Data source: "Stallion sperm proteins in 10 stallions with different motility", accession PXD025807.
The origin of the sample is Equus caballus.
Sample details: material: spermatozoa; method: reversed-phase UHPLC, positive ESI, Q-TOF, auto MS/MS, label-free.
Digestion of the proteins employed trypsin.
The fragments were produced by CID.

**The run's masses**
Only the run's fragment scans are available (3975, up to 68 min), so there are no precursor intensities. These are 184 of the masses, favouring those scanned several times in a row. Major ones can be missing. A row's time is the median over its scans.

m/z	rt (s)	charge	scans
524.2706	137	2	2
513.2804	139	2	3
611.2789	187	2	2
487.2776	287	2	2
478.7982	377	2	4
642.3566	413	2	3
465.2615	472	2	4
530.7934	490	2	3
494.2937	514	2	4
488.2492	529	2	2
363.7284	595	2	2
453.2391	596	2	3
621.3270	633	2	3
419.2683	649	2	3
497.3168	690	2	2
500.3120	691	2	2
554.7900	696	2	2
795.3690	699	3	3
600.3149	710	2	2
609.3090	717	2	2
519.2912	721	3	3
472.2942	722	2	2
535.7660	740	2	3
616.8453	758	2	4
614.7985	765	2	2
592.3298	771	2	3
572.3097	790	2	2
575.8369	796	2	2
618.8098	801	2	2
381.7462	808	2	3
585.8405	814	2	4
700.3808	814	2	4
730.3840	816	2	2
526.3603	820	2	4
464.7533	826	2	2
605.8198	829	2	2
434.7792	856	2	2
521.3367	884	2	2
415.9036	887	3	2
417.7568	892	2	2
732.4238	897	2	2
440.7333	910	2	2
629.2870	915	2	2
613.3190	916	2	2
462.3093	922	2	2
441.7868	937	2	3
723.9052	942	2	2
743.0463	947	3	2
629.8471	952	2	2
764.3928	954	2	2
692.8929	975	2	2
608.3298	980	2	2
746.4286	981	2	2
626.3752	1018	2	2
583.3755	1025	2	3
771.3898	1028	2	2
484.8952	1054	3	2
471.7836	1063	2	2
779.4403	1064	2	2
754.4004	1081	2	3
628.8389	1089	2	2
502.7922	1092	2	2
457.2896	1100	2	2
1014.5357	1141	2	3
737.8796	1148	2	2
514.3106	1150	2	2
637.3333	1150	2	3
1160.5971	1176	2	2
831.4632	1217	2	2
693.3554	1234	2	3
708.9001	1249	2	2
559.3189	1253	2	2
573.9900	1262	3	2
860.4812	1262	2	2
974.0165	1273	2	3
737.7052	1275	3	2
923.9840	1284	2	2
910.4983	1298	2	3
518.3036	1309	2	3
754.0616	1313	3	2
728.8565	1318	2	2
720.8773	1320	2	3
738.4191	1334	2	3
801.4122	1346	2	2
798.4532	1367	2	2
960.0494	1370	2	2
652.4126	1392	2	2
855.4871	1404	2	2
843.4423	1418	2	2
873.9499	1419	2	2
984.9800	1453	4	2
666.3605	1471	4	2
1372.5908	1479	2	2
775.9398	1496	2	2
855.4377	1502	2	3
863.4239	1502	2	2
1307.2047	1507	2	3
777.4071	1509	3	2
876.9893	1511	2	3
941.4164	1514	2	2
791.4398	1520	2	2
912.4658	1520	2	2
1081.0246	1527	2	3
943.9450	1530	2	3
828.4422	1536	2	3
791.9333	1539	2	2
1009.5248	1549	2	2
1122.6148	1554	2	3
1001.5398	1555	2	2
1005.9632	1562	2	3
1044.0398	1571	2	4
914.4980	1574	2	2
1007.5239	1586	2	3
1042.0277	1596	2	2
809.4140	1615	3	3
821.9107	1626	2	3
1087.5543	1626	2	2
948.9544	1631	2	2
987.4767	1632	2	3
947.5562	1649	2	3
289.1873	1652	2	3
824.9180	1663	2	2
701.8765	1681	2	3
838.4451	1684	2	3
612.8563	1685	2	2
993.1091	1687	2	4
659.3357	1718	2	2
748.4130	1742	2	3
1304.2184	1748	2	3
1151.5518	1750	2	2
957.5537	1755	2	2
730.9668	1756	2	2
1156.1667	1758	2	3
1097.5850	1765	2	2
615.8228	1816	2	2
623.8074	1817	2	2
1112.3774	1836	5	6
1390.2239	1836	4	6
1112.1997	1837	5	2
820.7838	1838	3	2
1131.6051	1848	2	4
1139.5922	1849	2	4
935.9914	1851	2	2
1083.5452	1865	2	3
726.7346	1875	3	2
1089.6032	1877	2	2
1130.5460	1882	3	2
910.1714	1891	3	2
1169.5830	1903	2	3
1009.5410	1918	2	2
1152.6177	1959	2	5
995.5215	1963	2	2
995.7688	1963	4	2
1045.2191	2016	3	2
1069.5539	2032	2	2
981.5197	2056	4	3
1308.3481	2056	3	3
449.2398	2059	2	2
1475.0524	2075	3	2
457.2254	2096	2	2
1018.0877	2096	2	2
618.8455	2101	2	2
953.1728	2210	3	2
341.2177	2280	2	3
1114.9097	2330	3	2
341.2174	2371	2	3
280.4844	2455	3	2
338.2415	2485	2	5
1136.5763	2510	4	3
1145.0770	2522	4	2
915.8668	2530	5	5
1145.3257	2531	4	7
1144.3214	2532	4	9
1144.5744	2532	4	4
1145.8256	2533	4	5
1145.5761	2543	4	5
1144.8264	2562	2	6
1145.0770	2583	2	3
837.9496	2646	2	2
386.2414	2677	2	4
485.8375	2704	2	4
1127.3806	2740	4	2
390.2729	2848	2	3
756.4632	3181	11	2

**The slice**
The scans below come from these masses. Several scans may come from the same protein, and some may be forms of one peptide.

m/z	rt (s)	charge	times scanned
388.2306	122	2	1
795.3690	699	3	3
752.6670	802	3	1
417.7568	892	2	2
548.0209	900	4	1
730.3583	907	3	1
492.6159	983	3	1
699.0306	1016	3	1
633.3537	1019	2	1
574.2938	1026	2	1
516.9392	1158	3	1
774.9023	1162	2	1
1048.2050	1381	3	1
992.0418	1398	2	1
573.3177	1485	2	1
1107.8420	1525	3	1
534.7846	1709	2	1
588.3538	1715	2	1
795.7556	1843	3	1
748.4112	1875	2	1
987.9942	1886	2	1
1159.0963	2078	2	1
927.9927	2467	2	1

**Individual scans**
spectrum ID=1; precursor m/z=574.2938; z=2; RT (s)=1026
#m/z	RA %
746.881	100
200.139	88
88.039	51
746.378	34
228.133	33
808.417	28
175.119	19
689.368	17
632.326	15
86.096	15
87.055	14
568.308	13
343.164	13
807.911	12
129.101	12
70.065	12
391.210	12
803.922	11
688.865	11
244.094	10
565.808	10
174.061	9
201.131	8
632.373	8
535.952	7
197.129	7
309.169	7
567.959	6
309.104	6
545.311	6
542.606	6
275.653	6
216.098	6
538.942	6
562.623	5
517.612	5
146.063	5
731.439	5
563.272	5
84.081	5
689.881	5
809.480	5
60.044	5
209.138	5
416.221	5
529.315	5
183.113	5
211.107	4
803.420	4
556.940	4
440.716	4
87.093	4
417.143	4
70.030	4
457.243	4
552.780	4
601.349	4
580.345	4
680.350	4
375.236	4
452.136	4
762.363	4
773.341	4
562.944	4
Explained peaks:
- y1 +R, 175.119
- y3 +SL, 375.236
- y5 +KE, 632.373
- y6 +V, 731.439
- b1 +(ac)-M, 174.061
- b3 +NE, 417.143
- b6 +VKE, 773.341
- a1, 146.063
- imm(S), 60.044
- imm(K-NH3), 84.081
- imm(L/I), 86.096
- imm(N), 87.055
Peptide call: (ac)-MNEVKESLR (probable, 90%)
Source protein: Sperm acrosome associated 9 (SPACA9, A0A5F5Q2M0)

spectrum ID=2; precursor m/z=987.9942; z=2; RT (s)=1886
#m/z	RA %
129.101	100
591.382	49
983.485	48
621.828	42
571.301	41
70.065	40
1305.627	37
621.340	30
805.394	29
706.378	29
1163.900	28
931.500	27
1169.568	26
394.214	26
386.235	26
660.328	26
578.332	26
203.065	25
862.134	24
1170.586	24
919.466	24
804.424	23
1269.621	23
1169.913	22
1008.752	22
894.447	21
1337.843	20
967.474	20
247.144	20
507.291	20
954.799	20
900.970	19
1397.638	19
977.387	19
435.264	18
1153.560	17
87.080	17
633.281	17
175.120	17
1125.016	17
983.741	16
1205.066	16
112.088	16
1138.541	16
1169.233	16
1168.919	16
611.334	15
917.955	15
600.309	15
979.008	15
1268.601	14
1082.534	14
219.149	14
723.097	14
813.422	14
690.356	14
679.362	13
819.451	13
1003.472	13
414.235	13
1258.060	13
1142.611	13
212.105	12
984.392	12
Explained peaks:
- y1 +R, 175.120
- y3 +LF, 435.264
- y7, 804.424
- y8 +D, 919.466
- y9 +Y, 1082.534
- y11 +EW, 1397.638
- b2 +FV, 247.144
- b3 +F, 394.214
- b4 +I, 507.291
- b5 +A, 578.332
- b10, 1268.601
- y6-NH3, 690.356
- a2, 219.149
- imm(P), 70.065
- imm(R-NH3), 112.088
Peptide call: FVFIAEWYDPNASLFR (probable, 90%)
Source protein: NME/NM23 family member 7 (NME7, A0A9L0TLU8)

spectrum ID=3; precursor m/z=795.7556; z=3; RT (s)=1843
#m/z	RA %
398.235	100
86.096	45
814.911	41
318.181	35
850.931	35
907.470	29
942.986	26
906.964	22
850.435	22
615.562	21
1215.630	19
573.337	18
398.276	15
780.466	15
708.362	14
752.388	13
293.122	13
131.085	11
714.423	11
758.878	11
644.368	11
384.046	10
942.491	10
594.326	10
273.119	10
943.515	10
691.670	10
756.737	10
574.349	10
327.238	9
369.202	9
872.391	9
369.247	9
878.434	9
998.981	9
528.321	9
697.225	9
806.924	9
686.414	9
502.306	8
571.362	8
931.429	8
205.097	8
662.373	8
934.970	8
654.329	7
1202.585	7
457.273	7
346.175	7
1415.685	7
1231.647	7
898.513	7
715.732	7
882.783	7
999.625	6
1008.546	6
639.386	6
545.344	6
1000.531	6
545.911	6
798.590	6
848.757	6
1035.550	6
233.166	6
Explained peaks:
- y3 +GHR, 369.202
- y6 +VDA, 654.329
- y8 +YN, 931.429
- y11 +SAL, 1202.585
- y13 +VN, 1415.685
- y13^2, 708.362
- y16^2 +GGV, 814.911
- y17^2 +A, 850.435
- y18^2 +I, 906.964
- y19^2 +A, 942.491
- b2 +FG, 205.097
- b3 +L, 318.181
- b5 +AL, 502.306
- b6 +A, 573.337
- b7 +I, 686.414
- a6, 545.344
- internal NSA, 273.119
- internal LALA, 369.247
- imm(L/I), 86.096
- y17^2 iso1, 850.931
- y18^2 iso1, 907.470
Peptide call: FGLALAIAGGVVNSALYNVDAGHR (probable, 90%)
Source protein: Prohibitin (PHB1, F6SXD7)

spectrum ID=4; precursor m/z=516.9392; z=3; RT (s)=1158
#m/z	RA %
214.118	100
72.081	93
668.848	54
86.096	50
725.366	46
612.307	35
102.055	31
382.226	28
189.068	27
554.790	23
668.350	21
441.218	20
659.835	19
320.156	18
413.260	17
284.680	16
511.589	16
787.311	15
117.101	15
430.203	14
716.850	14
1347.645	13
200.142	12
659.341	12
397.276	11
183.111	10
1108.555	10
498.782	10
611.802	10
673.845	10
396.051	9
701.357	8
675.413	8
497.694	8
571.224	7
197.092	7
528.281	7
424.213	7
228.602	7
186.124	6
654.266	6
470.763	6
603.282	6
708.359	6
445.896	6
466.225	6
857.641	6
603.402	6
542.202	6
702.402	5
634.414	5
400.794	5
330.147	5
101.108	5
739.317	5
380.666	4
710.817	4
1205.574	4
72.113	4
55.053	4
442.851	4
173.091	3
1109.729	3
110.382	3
Explained peaks:
- y5, 634.414
- y6^2 +E, 382.226
- y9 +SEE, 1108.555
- y9^2, 554.790
- y10^2 +N, 611.802
- y11^2 +L, 668.350
- y12^2 +N, 725.366
- b2 +VN, 214.118
- b5 +LNS, 528.281
- y10-NH3, 1205.574
- y10-NH3^2, 603.282
- y11-H2O^2, 659.341
- y11-NH3^2, 659.835
- y12-NH3^2, 716.850
- b2-NH3, 197.092
- b4-NH3, 424.213
- a2, 186.124
- imm(V), 72.081
- imm(L/I), 86.096
- imm(K), 101.108
- imm(E), 102.055
Peptide call: VNLNSEEEALFRK (secure, 99%)
Source protein: L-lactate dehydrogenase (LDHC, A0A5F5PIH4)

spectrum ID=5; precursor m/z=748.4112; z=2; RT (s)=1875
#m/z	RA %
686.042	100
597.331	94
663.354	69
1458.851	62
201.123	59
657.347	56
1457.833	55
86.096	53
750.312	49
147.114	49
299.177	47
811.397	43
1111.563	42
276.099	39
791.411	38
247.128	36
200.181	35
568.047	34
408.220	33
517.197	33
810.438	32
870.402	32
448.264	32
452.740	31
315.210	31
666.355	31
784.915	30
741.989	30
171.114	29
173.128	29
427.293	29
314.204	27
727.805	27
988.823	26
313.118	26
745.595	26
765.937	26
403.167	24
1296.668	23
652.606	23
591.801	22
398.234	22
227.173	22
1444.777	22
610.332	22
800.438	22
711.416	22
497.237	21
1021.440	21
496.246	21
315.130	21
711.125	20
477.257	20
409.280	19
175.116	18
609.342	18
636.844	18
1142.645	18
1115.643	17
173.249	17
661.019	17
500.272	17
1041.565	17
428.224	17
Explained peaks: no ion series assigned
Peptide call: not identified

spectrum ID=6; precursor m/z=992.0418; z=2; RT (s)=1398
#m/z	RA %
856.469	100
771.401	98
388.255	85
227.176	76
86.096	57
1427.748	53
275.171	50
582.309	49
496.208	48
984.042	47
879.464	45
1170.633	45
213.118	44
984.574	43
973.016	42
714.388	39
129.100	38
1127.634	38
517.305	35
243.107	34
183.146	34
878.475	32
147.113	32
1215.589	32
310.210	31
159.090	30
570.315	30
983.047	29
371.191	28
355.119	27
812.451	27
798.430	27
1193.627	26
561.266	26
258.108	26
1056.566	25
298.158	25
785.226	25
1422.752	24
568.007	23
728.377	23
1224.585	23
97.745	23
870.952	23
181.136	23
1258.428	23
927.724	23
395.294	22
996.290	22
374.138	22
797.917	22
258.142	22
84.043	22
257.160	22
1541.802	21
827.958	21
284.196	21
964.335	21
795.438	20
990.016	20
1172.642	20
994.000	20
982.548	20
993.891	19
Explained peaks:
- y1 +K, 147.113
- y2 +Q, 275.171
- y3 +L, 388.255
- y4 +E, 517.305
- y7 +PIE, 856.469
- y8 +K, 984.574
- y9 +W, 1170.633
- y11 +QE, 1427.748
- y11^2, 714.388
- y12 +N, 1541.802
- y12^2, 771.401
- y13^2 +I, 827.958
- y14^2 +T, 878.475
- b2 +LI, 227.176
- b7, 812.451
- b13^2, 797.917
- y2-H2O, 257.160
- y2-NH3, 258.142
- b3-H2O, 310.210
- b7-NH3, 795.438
- parent-H2O^2, 982.548
- parent-NH3^2, 983.047
- internal NQ, 243.107
- internal QE, 258.108
- internal ELQ, 371.191
- internal PIEEL, 582.309
- imm(L/I), 86.096
- imm(W), 159.090
Peptide call: LITINQEWKPIEELQK at M+1 (probable, 90%)
Source protein: Chromosome 1 C15orf48 homolog (A0A9R1SP88)

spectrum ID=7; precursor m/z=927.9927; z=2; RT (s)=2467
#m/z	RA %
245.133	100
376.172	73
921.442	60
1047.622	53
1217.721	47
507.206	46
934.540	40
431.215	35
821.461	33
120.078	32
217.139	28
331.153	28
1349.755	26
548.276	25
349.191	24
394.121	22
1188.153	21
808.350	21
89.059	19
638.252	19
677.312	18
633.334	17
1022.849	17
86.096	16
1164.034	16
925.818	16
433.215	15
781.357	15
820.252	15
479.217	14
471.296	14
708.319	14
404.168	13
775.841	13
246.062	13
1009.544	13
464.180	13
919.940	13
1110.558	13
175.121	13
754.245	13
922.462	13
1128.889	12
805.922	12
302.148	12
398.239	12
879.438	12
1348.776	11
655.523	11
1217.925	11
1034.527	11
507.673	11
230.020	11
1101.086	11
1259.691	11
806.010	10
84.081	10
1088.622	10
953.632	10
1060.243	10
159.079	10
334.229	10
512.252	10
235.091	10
Explained peaks:
- y3 +AMK, 349.191
- y4 +Y, 512.252
- y7 +PLV, 821.461
- y8 +L, 934.540
- y9 +L, 1047.622
- y11 +GL, 1217.721
- y12 +M, 1348.776
- y14^2 +MM, 805.922
- b2 +ML, 245.133
- b3 +M, 376.172
- b4 +M, 507.206
- b5 +M, 638.252
- b7 +GL, 808.350
- b8 +L, 921.442
- b9 +L, 1034.527
- a2, 217.139
- a4, 479.217
- imm(K-NH3), 84.081
- imm(L/I), 86.096
Peptide call: MLMMMGLLLPLVYAMK (secure, 99%)
Source protein: Cytochrome c1, heme protein, mitochondrial (CYC1, A0A9L0R7C9)

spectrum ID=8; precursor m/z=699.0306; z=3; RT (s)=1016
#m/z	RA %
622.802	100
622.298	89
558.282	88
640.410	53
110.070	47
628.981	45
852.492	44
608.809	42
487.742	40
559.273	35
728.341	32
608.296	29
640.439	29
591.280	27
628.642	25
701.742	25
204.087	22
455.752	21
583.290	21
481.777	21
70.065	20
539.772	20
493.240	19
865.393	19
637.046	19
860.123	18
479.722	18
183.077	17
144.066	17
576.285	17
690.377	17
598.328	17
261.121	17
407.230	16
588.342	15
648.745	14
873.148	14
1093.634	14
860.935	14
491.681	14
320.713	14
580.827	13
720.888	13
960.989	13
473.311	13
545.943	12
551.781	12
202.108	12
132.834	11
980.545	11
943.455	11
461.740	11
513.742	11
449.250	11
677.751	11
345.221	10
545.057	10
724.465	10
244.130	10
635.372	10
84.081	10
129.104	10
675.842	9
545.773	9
Explained peaks:
- y3 +GLR, 345.221
- y6 +PVV, 640.410
- y6^2, 320.713
- y8 +PD, 852.492
- y9 +Q, 980.545
- y10 +L, 1093.634
- b7, 865.393
- b10^2 +HLQ, 622.298
- b12^2 +PD, 728.341
- b17^2, 960.989
- y9-H2O^2, 481.777
- imm(P), 70.065
- imm(H), 110.070
- b10^2 iso1, 622.802
Peptide call: RYVQAC(cam)SHLQPDPVVGLR (probable, 90%)
Source protein: Sperm acrosome developmental regulator (TSC22D4, A0A3Q2GUM4)

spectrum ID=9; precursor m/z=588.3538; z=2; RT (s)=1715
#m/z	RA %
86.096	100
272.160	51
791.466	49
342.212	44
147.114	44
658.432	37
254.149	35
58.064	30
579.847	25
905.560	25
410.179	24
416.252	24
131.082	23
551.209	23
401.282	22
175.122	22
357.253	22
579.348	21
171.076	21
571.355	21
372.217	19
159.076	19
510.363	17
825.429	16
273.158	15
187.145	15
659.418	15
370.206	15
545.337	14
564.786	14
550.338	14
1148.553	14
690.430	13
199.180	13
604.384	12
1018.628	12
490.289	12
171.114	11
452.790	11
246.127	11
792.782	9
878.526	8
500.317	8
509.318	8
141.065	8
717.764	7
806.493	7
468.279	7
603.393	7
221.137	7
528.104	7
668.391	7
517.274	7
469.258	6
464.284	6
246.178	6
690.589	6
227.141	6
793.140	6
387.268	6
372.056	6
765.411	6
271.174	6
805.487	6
Explained peaks:
- y1 +K, 147.114
- y2 +V, 246.178
- y5 +LML, 603.393
- y6 +S, 690.430
- y7 +T, 791.466
- y9^2 +LL, 509.318
- b2 +AS, 159.076
- b3 +L, 272.160
- y9-H2O^2, 500.317
- b2-H2O, 141.065
- b3-H2O, 254.149
- b5-H2O, 468.279
- b7-H2O, 668.391
- a2, 131.082
- parent-H2O^2, 579.348
- parent-NH3^2, 579.847
- imm(L/I), 86.096
Peptide call: ASLLTSLMLVK (probable, 90%)
Source protein: Radial spoke head protein 9 homolog (RSPH9, A0A9L0TK33)

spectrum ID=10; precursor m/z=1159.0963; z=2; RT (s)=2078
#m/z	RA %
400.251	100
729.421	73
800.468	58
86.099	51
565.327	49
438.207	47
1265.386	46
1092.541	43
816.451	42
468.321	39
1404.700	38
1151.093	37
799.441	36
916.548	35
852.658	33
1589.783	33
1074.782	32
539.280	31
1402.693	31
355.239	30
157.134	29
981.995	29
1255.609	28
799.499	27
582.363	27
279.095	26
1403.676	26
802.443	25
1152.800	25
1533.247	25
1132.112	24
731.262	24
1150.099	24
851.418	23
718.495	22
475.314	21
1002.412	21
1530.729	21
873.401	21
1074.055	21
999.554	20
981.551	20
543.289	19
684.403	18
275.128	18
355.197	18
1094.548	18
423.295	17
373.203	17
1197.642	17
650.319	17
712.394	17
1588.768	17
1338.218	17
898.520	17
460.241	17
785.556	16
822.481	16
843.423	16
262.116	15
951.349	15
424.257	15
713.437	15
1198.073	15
Explained peaks:
- y3 +PEK, 373.203
- y4 +S, 460.241
- y9, 1092.541
- y10 +Y, 1255.609
- y11 +F, 1402.693
- y13 +SV, 1588.768
- y16^2 +LNF, 981.995
- y18^2 +LA, 1074.055
- b4, 355.239
- b5 +L, 468.321
- b6 +N, 582.363
- b7 +F, 729.421
- b8 +S, 816.451
- y3-H2O, 355.197
- b6-NH3, 565.327
- b7-NH3, 712.394
- b8-NH3, 799.441
- b9-NH3, 898.520
- parent-H2O^2, 1150.099
- imm(L/I), 86.099
Peptide call: LGLALNFSVFYYEILNSPEK (probable, 90%)
Source protein: Tyrosine 3-monooxygenase/tryptophan 5-monooxygenase activation protein zeta (YWHAZ, A0A9L0SRR1)

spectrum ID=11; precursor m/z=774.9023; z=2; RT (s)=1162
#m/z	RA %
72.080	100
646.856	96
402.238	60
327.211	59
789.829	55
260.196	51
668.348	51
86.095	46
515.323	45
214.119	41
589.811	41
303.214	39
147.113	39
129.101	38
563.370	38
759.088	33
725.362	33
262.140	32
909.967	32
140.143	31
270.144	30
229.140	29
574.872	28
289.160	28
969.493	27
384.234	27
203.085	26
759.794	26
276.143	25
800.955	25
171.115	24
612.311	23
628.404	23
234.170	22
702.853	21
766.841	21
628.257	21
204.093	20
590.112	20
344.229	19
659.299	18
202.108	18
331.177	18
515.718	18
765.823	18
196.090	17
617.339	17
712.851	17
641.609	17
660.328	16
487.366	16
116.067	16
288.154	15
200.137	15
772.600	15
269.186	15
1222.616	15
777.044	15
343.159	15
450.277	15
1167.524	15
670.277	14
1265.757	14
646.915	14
The same neutral mass as scan 4, at another charge and at about the same time. Recurring here: that scan's b2, y11^2 and y12^2.
Explained peaks:
- y1 +K, 147.113
- y2 +R, 303.214
- y3 +F, 450.277
- y4 +L, 563.370
- y10, 1222.616
- y11^2 +L, 668.348
- y12^2 +N, 725.362
- b2 +VN, 214.119
- y1-H2O, 129.101
- imm(V), 72.080
- imm(L/I), 86.095
Peptide call: VNLNSEEEALFRK (secure, 99%)
Source protein: L-lactate dehydrogenase (LDHC, A0A5F5PIH4)

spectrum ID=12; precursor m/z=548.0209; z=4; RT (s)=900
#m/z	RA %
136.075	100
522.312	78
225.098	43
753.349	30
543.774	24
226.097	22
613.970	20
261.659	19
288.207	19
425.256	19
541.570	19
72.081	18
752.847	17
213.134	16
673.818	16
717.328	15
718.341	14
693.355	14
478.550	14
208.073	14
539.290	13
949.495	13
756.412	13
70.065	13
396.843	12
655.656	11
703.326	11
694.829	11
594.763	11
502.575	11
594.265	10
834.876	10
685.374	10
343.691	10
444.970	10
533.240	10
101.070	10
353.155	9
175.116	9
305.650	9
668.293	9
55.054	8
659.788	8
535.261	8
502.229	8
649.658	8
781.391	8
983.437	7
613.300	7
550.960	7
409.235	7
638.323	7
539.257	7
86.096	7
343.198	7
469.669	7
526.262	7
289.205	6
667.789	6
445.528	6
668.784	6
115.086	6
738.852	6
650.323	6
Explained peaks:
- y1 +R, 175.116
- y2 +L, 288.207
- y3 +H, 425.256
- y3^2, 213.134
- y4 +P, 522.312
- y4^2, 261.659
- y5 +Y, 685.374
- y5^2, 343.198
- y6 +A, 756.412
- y13^3, 550.960
- y16^3 +QGE, 655.656
- y17^4 +H, 526.262
- b2 +SH, 225.098
- b3 +Q, 353.155
- b6^3 +GEH, 226.097
- b10^2, 594.265
- b11^2 +F, 667.789
- b11^3, 445.528
- b12^2 +V, 717.328
- b12^3, 478.550
- b13^2 +A, 752.847
- b13^3, 502.229
- parent-NH3^4, 543.774
- imm(P), 70.065
- imm(V), 72.081
- imm(L/I), 86.096
- imm(Q), 101.070
- imm(Y), 136.075
- b10^2 iso1, 594.763
- b11^2 iso1, 668.293
- b13^2 iso1, 753.349
Peptide call: SHQGEHERPEFVAYPHLR (secure, 99%)
Source protein: Cytochrome c oxidase subunit (COX6A1, F6RVC7)

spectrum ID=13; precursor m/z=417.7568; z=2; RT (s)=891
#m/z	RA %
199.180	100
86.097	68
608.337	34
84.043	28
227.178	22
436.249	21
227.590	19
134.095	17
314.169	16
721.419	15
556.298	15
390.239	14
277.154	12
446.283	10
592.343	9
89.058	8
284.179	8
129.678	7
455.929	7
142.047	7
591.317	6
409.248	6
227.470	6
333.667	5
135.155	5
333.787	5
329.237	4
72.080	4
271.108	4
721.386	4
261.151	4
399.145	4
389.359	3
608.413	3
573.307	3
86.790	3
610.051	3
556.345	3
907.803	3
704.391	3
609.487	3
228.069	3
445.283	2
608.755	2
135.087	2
Explained peaks:
- y2 +NK, 261.151
- y4 +IA, 445.283
- y5 +Y, 608.337
- y6 +I, 721.419
- b2 +II, 227.178
- b3 +Y, 390.239
- y5-NH3, 591.317
- y6-NH3, 704.391
- b5-H2O, 556.345
- a2, 199.180
- parent-NH3^2, 409.248
- internal IY, 277.154
- imm(L/I), 86.097
Peptide call: IIYIANK (favoured, 70%)
Source protein: Enkurin, TRPC channel interacting protein (ENKUR, F6VQA4), if the peptide is right

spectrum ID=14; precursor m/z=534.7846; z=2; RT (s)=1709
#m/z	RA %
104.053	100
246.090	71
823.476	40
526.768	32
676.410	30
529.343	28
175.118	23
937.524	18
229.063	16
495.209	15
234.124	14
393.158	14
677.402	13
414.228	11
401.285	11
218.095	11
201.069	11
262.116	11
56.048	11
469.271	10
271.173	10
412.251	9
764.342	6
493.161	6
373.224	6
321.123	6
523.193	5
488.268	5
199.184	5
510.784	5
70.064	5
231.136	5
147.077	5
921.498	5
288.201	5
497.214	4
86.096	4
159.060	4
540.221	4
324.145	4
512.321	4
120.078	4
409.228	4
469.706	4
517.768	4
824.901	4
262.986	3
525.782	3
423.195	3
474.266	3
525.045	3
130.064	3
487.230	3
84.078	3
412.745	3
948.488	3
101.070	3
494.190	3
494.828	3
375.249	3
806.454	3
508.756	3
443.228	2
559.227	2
Explained peaks:
- y1 +R, 175.118
- y2 +L, 288.201
- y3 +L, 401.285
- y4 +Q, 529.343
- y5 +F, 676.410
- y6 +F, 823.476
- y7 +N, 937.524
- y7^2, 469.271
- b2 +MN, 246.090
- b3 +F, 393.158
- b4 +F, 540.221
- y2-NH3, 271.173
- y4-NH3, 512.321
- y6-NH3, 806.454
- b2-NH3, 229.063
- b4-NH3, 523.193
- b6-NH3, 764.342
- a2, 218.095
- parent-H2O^2, 525.782
- internal NF-CO, 234.124
- internal NF, 262.116
- imm(L/I), 86.096
- imm(Q), 101.070
- imm(M), 104.053
- imm(F), 120.078
Peptide call: MNFFQLLR (secure, 99%)
Source protein: Chromosome 1 C15orf48 homolog (A0A9R1SP88)

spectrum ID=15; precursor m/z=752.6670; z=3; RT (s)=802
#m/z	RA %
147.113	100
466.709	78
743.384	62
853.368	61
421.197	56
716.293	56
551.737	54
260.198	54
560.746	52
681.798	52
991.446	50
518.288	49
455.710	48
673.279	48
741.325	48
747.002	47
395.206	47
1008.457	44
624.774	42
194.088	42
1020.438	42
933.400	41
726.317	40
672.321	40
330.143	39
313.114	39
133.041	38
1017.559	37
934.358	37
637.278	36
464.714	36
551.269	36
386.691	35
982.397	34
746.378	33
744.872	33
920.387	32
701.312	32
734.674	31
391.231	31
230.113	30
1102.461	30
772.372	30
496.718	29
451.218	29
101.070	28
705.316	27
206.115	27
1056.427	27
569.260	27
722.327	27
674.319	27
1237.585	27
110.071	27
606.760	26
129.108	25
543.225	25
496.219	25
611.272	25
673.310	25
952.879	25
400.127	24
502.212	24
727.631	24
Explained peaks:
- y1 +K, 147.113
- y2 +L, 260.198
- y3 +M, 391.231
- y4 +C(cam), 551.269
- y8, 1008.457
- y10 +TQ, 1237.585
- b6, 673.310
- b7 +V, 772.372
- b7^2, 386.691
- b8^2 +C(cam), 466.709
- b10^2 +ST, 560.746
- b11^2 +Q, 624.774
- b12^2 +N, 681.798
- b15^2 +SQQ, 853.368
- b16^2 +C(cam), 933.400
- y8-NH3, 991.446
- y8-NH3^2, 496.219
- b10-H2O, 1102.461
- b10-H2O^2, 551.737
- b12-NH3^2, 673.279
- a1, 133.041
- parent-NH3^3, 747.002
- internal TQ, 230.113
- internal QNS, 330.143
- imm(Q), 101.070
- y8-NH3^2 iso1, 496.718
Peptide call: C(cam)LRGEGVC(cam)STQNSQQC(cam)MLK (secure, 99%)
Source protein: Acrosomal vesicle protein 1 (ACRV1, A0A3Q2I040)

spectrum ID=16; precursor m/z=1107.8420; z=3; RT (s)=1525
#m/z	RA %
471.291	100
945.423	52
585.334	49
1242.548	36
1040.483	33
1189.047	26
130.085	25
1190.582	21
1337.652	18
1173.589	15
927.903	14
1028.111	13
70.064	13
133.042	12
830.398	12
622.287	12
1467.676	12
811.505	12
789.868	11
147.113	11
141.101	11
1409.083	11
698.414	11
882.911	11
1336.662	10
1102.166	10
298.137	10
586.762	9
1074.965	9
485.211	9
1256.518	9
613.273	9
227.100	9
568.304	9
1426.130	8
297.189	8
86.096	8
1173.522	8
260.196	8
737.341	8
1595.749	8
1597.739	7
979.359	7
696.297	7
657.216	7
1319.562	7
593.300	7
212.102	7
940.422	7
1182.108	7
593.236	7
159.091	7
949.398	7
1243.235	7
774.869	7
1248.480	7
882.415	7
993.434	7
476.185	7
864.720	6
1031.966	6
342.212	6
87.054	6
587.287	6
Explained peaks:
- y1 +K, 147.113
- y2 +L, 260.196
- y4 +PN, 471.291
- y5 +N, 585.334
- y6 +L, 698.414
- y7 +L, 811.505
- y10 +C(cam)SD, 1173.589
- y11 +Y, 1336.662
- y12 +M, 1467.676
- y13 +Q, 1595.749
- y17^2, 1040.483
- y20^2 +PEA, 1189.047
- b6, 830.398
- b7 +D, 945.423
- b10 +PEA, 1242.548
- b15^2, 927.903
- b16^2 +M, 993.434
- b17^2 +Y, 1074.965
- b23^2, 1426.130
- y1-NH3, 130.085
- y5-NH3, 568.304
- y13-NH3^2, 789.868
- y17-NH3^2, 1031.966
- b10-NH3^2, 613.273
- b13-H2O^2, 774.869
- parent-NH3^3, 1102.166
- internal PN, 212.102
- internal PE, 227.100
- internal PEA, 298.137
- imm(P), 70.064
- imm(L/I), 86.096
- imm(N), 87.054
- imm(C(cam)), 133.042
- imm(W), 159.091
Peptide call: KWC(cam)QNLDPEAPNLC(cam)QMYC(cam)SDLLNPNLK (secure, 99%)
Source protein: Sperm acrosome membrane-associated protein 3 (SPACA3, F7AAD0)

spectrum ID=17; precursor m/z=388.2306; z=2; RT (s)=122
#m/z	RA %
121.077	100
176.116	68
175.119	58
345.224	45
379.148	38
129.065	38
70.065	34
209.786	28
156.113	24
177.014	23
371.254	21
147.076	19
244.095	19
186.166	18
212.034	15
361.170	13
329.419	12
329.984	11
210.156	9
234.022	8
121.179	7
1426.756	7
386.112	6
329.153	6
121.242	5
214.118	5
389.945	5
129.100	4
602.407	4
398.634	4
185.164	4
Explained peaks: no ion series assigned
Peptide call: unassigned

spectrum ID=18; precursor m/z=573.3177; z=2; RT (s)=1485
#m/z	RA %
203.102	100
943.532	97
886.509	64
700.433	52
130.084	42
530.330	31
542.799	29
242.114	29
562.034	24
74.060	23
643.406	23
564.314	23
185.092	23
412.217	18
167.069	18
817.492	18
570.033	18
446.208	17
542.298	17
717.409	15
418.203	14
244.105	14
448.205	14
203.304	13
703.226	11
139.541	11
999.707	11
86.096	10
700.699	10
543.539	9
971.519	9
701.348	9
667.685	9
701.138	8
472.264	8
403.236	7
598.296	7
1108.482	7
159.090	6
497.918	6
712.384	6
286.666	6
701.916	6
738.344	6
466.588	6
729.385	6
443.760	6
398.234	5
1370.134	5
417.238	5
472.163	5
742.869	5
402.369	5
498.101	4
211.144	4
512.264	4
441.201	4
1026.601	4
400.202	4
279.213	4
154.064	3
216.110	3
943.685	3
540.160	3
Explained peaks:
- y3 +EIR, 417.238
- y4 +L, 530.330
- y5 +I, 643.406
- y6 +G, 700.433
- y7 +W, 886.509
- y7^2, 443.760
- y8 +G, 943.532
- y8^2, 472.264
- b2 +TT, 203.102
- b4 +GW, 446.208
- b7 +GIL, 729.385
- b9 +EI, 971.519
- b2-H2O, 185.092
- b3-H2O, 242.114
- b6-H2O, 598.296
- a1, 74.060
- parent-H2O^2, 564.314
- internal GW-CO, 216.110
- internal GW, 244.105
- imm(L/I), 86.096
- imm(W), 159.090
Peptide call: TTGWGILEIR (secure, 99%)
Source protein: Phospholipase B-like (PLBD1, A0A9L0S1D6)

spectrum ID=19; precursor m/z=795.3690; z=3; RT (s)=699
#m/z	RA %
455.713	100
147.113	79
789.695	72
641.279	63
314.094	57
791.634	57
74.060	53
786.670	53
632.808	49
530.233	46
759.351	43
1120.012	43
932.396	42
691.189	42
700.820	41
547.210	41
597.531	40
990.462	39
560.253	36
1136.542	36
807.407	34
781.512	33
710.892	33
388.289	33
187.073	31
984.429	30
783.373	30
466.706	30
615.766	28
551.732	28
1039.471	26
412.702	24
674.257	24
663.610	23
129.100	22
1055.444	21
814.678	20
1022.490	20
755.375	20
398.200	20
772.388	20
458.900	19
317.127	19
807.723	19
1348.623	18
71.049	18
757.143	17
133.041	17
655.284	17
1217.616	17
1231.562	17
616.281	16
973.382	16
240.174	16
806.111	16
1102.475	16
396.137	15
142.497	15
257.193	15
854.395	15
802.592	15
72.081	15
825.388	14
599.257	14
Against scan 15, this peptide measures about 128.11 Da heavier. Shared peaks include that scan's b7, b8^2 and y1. Shifted by that mass: that scan's y8 to 1136.542 (y9 here).
Explained peaks:
- y1 +K, 147.113
- y1^2, 74.060
- y3 +LK, 388.289
- y6 +QC(cam)M, 807.407
- y8 +SQ, 1022.490
- y9 +N, 1136.542
- y10^2 +Q, 632.808
- b5, 616.281
- b7 +GV, 772.388
- b8 +C(cam), 932.396
- b8^2, 466.706
- b18^2, 1055.444
- y1-H2O, 129.100
- y11-NH3, 1348.623
- b5-NH3, 599.257
- b6-H2O, 655.284
- b10-H2O, 1102.475
- b10-H2O^2, 551.732
- b11-H2O^2, 615.766
- a1, 133.041
- parent-NH3^3, 789.695
- internal GVC(cam), 317.127
- imm(V), 72.081
Peptide call: C(cam)LRGEGVC(cam)STQNSQQC(cam)MLKK (probable, 90%)
Source protein: Acrosomal vesicle protein 1 (ACRV1, A0A3Q2I040)

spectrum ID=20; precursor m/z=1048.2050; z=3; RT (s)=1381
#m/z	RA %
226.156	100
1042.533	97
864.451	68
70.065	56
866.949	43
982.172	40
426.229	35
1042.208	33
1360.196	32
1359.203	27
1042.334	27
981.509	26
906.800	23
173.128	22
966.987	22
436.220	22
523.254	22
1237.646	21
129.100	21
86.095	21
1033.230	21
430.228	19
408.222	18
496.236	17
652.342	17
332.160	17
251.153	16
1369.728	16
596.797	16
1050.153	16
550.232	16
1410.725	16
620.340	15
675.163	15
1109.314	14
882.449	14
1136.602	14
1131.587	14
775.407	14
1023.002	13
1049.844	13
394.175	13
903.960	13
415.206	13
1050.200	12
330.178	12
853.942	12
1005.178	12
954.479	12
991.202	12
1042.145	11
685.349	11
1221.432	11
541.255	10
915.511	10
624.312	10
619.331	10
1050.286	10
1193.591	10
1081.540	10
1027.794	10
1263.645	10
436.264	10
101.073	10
Explained peaks:
- y6, 620.340
- y8 +PF, 864.451
- y11 +SGK, 1136.602
- y12 +T, 1237.646
- y12^2, 619.331
- y17^2, 866.949
- y19^2 +LS, 966.987
- y21^2 +TQ, 1081.540
- y26^2, 1359.203
- b4, 426.229
- b8, 882.449
- b9 +V, 981.509
- b13, 1410.725
- b17^2, 903.960
- b4-H2O, 408.222
- b6-H2O, 652.342
- b11-NH3, 1193.591
- b11-H2O^2, 596.797
- b22-NH3^2, 1131.587
- b26-H2O^2, 1360.196
- parent-H2O^3, 1042.208
- parent-NH3^3, 1042.533
- internal PK, 226.156
- internal TQLS, 430.228
- imm(P), 70.065
- imm(L/I), 86.095
Peptide call: EAPKPFPDVTQLSPSPDVTSGKPFLTSSGR (probable, 90%)
Source protein: Sperm equatorial segment protein 1 (SPESP1, A0A3Q2HFA8)

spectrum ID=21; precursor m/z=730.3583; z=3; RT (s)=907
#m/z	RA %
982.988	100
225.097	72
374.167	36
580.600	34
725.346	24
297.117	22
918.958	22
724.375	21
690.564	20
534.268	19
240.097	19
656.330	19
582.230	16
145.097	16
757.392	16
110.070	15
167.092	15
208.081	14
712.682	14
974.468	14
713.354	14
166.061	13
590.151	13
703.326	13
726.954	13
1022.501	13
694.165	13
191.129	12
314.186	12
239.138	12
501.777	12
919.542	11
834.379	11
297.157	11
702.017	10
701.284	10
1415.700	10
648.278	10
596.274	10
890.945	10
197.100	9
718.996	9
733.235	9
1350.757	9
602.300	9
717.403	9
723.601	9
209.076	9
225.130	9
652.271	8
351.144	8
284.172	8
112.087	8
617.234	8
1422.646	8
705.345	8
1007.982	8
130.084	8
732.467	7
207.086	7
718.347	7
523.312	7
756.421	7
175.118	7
The same neutral mass as scan 12, in a different charge state and at about the same time. Shared peaks include scan 12's b2, y1 and y6.
Explained peaks:
- y1 +R, 175.118
- y6, 756.421
- y8^2 +FV, 501.777
- y12^2, 757.392
- y15^2 +GEH, 918.958
- y16^2 +Q, 982.988
- b2 +SH, 225.097
- b14^2, 834.379
- b17^2 +PHL, 1007.982
- y16-NH3^2, 974.468
- b2-H2O, 207.086
- a2, 197.100
- internal PEF, 374.167
- imm(H), 110.070
- imm(R-NH3), 112.087
Peptide call: SHQGEHERPEFVAYPHLR (probable, 90%)
Source protein: Cytochrome c oxidase subunit (COX6A1, F6RVC7)

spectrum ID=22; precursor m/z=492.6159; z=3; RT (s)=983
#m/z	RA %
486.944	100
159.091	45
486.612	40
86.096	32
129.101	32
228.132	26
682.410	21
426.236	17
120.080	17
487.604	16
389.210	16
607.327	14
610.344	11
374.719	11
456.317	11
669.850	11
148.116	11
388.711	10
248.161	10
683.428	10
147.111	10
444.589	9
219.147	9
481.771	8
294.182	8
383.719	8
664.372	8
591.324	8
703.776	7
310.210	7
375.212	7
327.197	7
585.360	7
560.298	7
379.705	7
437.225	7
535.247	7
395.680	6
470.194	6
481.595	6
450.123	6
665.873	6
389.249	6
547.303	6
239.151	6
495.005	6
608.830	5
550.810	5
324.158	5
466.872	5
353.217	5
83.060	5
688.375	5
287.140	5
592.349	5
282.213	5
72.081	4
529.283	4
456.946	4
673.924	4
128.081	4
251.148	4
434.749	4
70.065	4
Explained peaks:
- y1 +K, 147.111
- y4 +PIV, 456.317
- y5 +E, 585.360
- y6 +P, 682.410
- y7^2 +W, 434.749
- y10^2 +ITH, 610.344
- y1-H2O, 129.101
- y7-NH3^2, 426.236
- y11-NH3^2, 665.873
- b2-H2O, 239.151
- b2-H2O^2, 120.080
- b3-NH3, 353.217
- b5-NH3, 591.324
- b6-H2O^2, 388.711
- b6-NH3^2, 389.210
- b10-NH3^2, 607.327
- parent-H2O^3, 486.612
- parent-NH3^3, 486.944
- internal PIV, 310.210
- imm(P), 70.065
- imm(V), 72.081
- imm(L/I), 86.096
- imm(W), 159.091
Peptide call: QKITHWPEPIVK (secure, 99%)
Source protein: Phosphatidylethanolamine binding protein 4 (PEBP4, A0A9L0T910)

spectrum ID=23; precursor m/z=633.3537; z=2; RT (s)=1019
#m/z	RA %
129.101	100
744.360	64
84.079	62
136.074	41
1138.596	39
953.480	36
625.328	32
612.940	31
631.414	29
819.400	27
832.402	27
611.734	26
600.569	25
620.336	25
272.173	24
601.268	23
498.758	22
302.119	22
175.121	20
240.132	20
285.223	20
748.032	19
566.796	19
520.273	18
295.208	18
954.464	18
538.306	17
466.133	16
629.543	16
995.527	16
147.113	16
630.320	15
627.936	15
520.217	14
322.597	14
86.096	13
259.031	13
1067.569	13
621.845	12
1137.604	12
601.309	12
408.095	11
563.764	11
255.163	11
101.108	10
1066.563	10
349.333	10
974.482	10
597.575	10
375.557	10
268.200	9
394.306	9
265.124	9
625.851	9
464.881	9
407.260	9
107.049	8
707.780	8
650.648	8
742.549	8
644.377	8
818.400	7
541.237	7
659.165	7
Explained peaks:
- y1 +R, 175.121
- y2 +P, 272.173
- y9, 953.480
- y10 +I, 1066.563
- y11 +A, 1137.604
- b6, 620.336
- b3-H2O, 295.208
- a1, 101.108
- imm(K-NH3), 84.079
- imm(L/I), 86.096
- imm(Y), 136.074
- y10 iso1, 1067.569
Peptide call: KAISGYAGFVPR (secure, 99%)
Source protein: Ciliary microtubule inner protein 2A (CIMIP2A, F6ZE89)

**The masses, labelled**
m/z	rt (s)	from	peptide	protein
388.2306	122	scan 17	unknown	-
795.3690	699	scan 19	C(cam)LRGEGVC(cam)STQNSQQC(cam)MLKK	ACRV1
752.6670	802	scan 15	C(cam)LRGEGVC(cam)STQNSQQC(cam)MLK	ACRV1
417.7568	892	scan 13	IIYIANK (uncertain)	ENKUR, if the peptide is right
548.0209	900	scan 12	SHQGEHERPEFVAYPHLR	COX6A1
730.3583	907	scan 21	SHQGEHERPEFVAYPHLR	COX6A1
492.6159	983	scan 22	QKITHWPEPIVK	PEBP4
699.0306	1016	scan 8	RYVQAC(cam)SHLQPDPVVGLR	TSC22D4
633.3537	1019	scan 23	KAISGYAGFVPR	CIMIP2A
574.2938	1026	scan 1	(ac)-MNEVKESLR	SPACA9
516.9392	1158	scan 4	VNLNSEEEALFRK	LDHC
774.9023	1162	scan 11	VNLNSEEEALFRK	LDHC
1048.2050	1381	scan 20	EAPKPFPDVTQLSPSPDVTSGKPFLTSSGR	SPESP1
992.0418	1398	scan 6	LITINQEWKPIEELQK at M+1	Chromosome 1 C15orf48 homolog (A0A9R1SP88)
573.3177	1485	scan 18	TTGWGILEIR	PLBD1
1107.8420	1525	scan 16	KWC(cam)QNLDPEAPNLC(cam)QMYC(cam)SDLLNPNLK	SPACA3
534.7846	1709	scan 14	MNFFQLLR	Chromosome 1 C15orf48 homolog (A0A9R1SP88)
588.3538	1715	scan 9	ASLLTSLMLVK	RSPH9
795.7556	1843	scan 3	FGLALAIAGGVVNSALYNVDAGHR	PHB1
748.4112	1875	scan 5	unknown	-
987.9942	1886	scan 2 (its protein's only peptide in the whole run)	FVFIAEWYDPNASLFR	NME7 (rests on one peptide)
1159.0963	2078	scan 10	LGLALNFSVFYYEILNSPEK	YWHAZ
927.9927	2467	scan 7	MLMMMGLLLPLVYAMK	CYC1

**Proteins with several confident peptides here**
- Scans 6 and 14: 2 peptides of Chromosome 1 C15orf48 homolog (A0A9R1SP88). These scans cover residues 59-66 and 120-135 of its 141 residues.
- Scans 15 and 19: 2 peptides of Acrosomal vesicle protein 1 (ACRV1, A0A3Q2I040). These scans cover residues 130-149 of its 193 residues.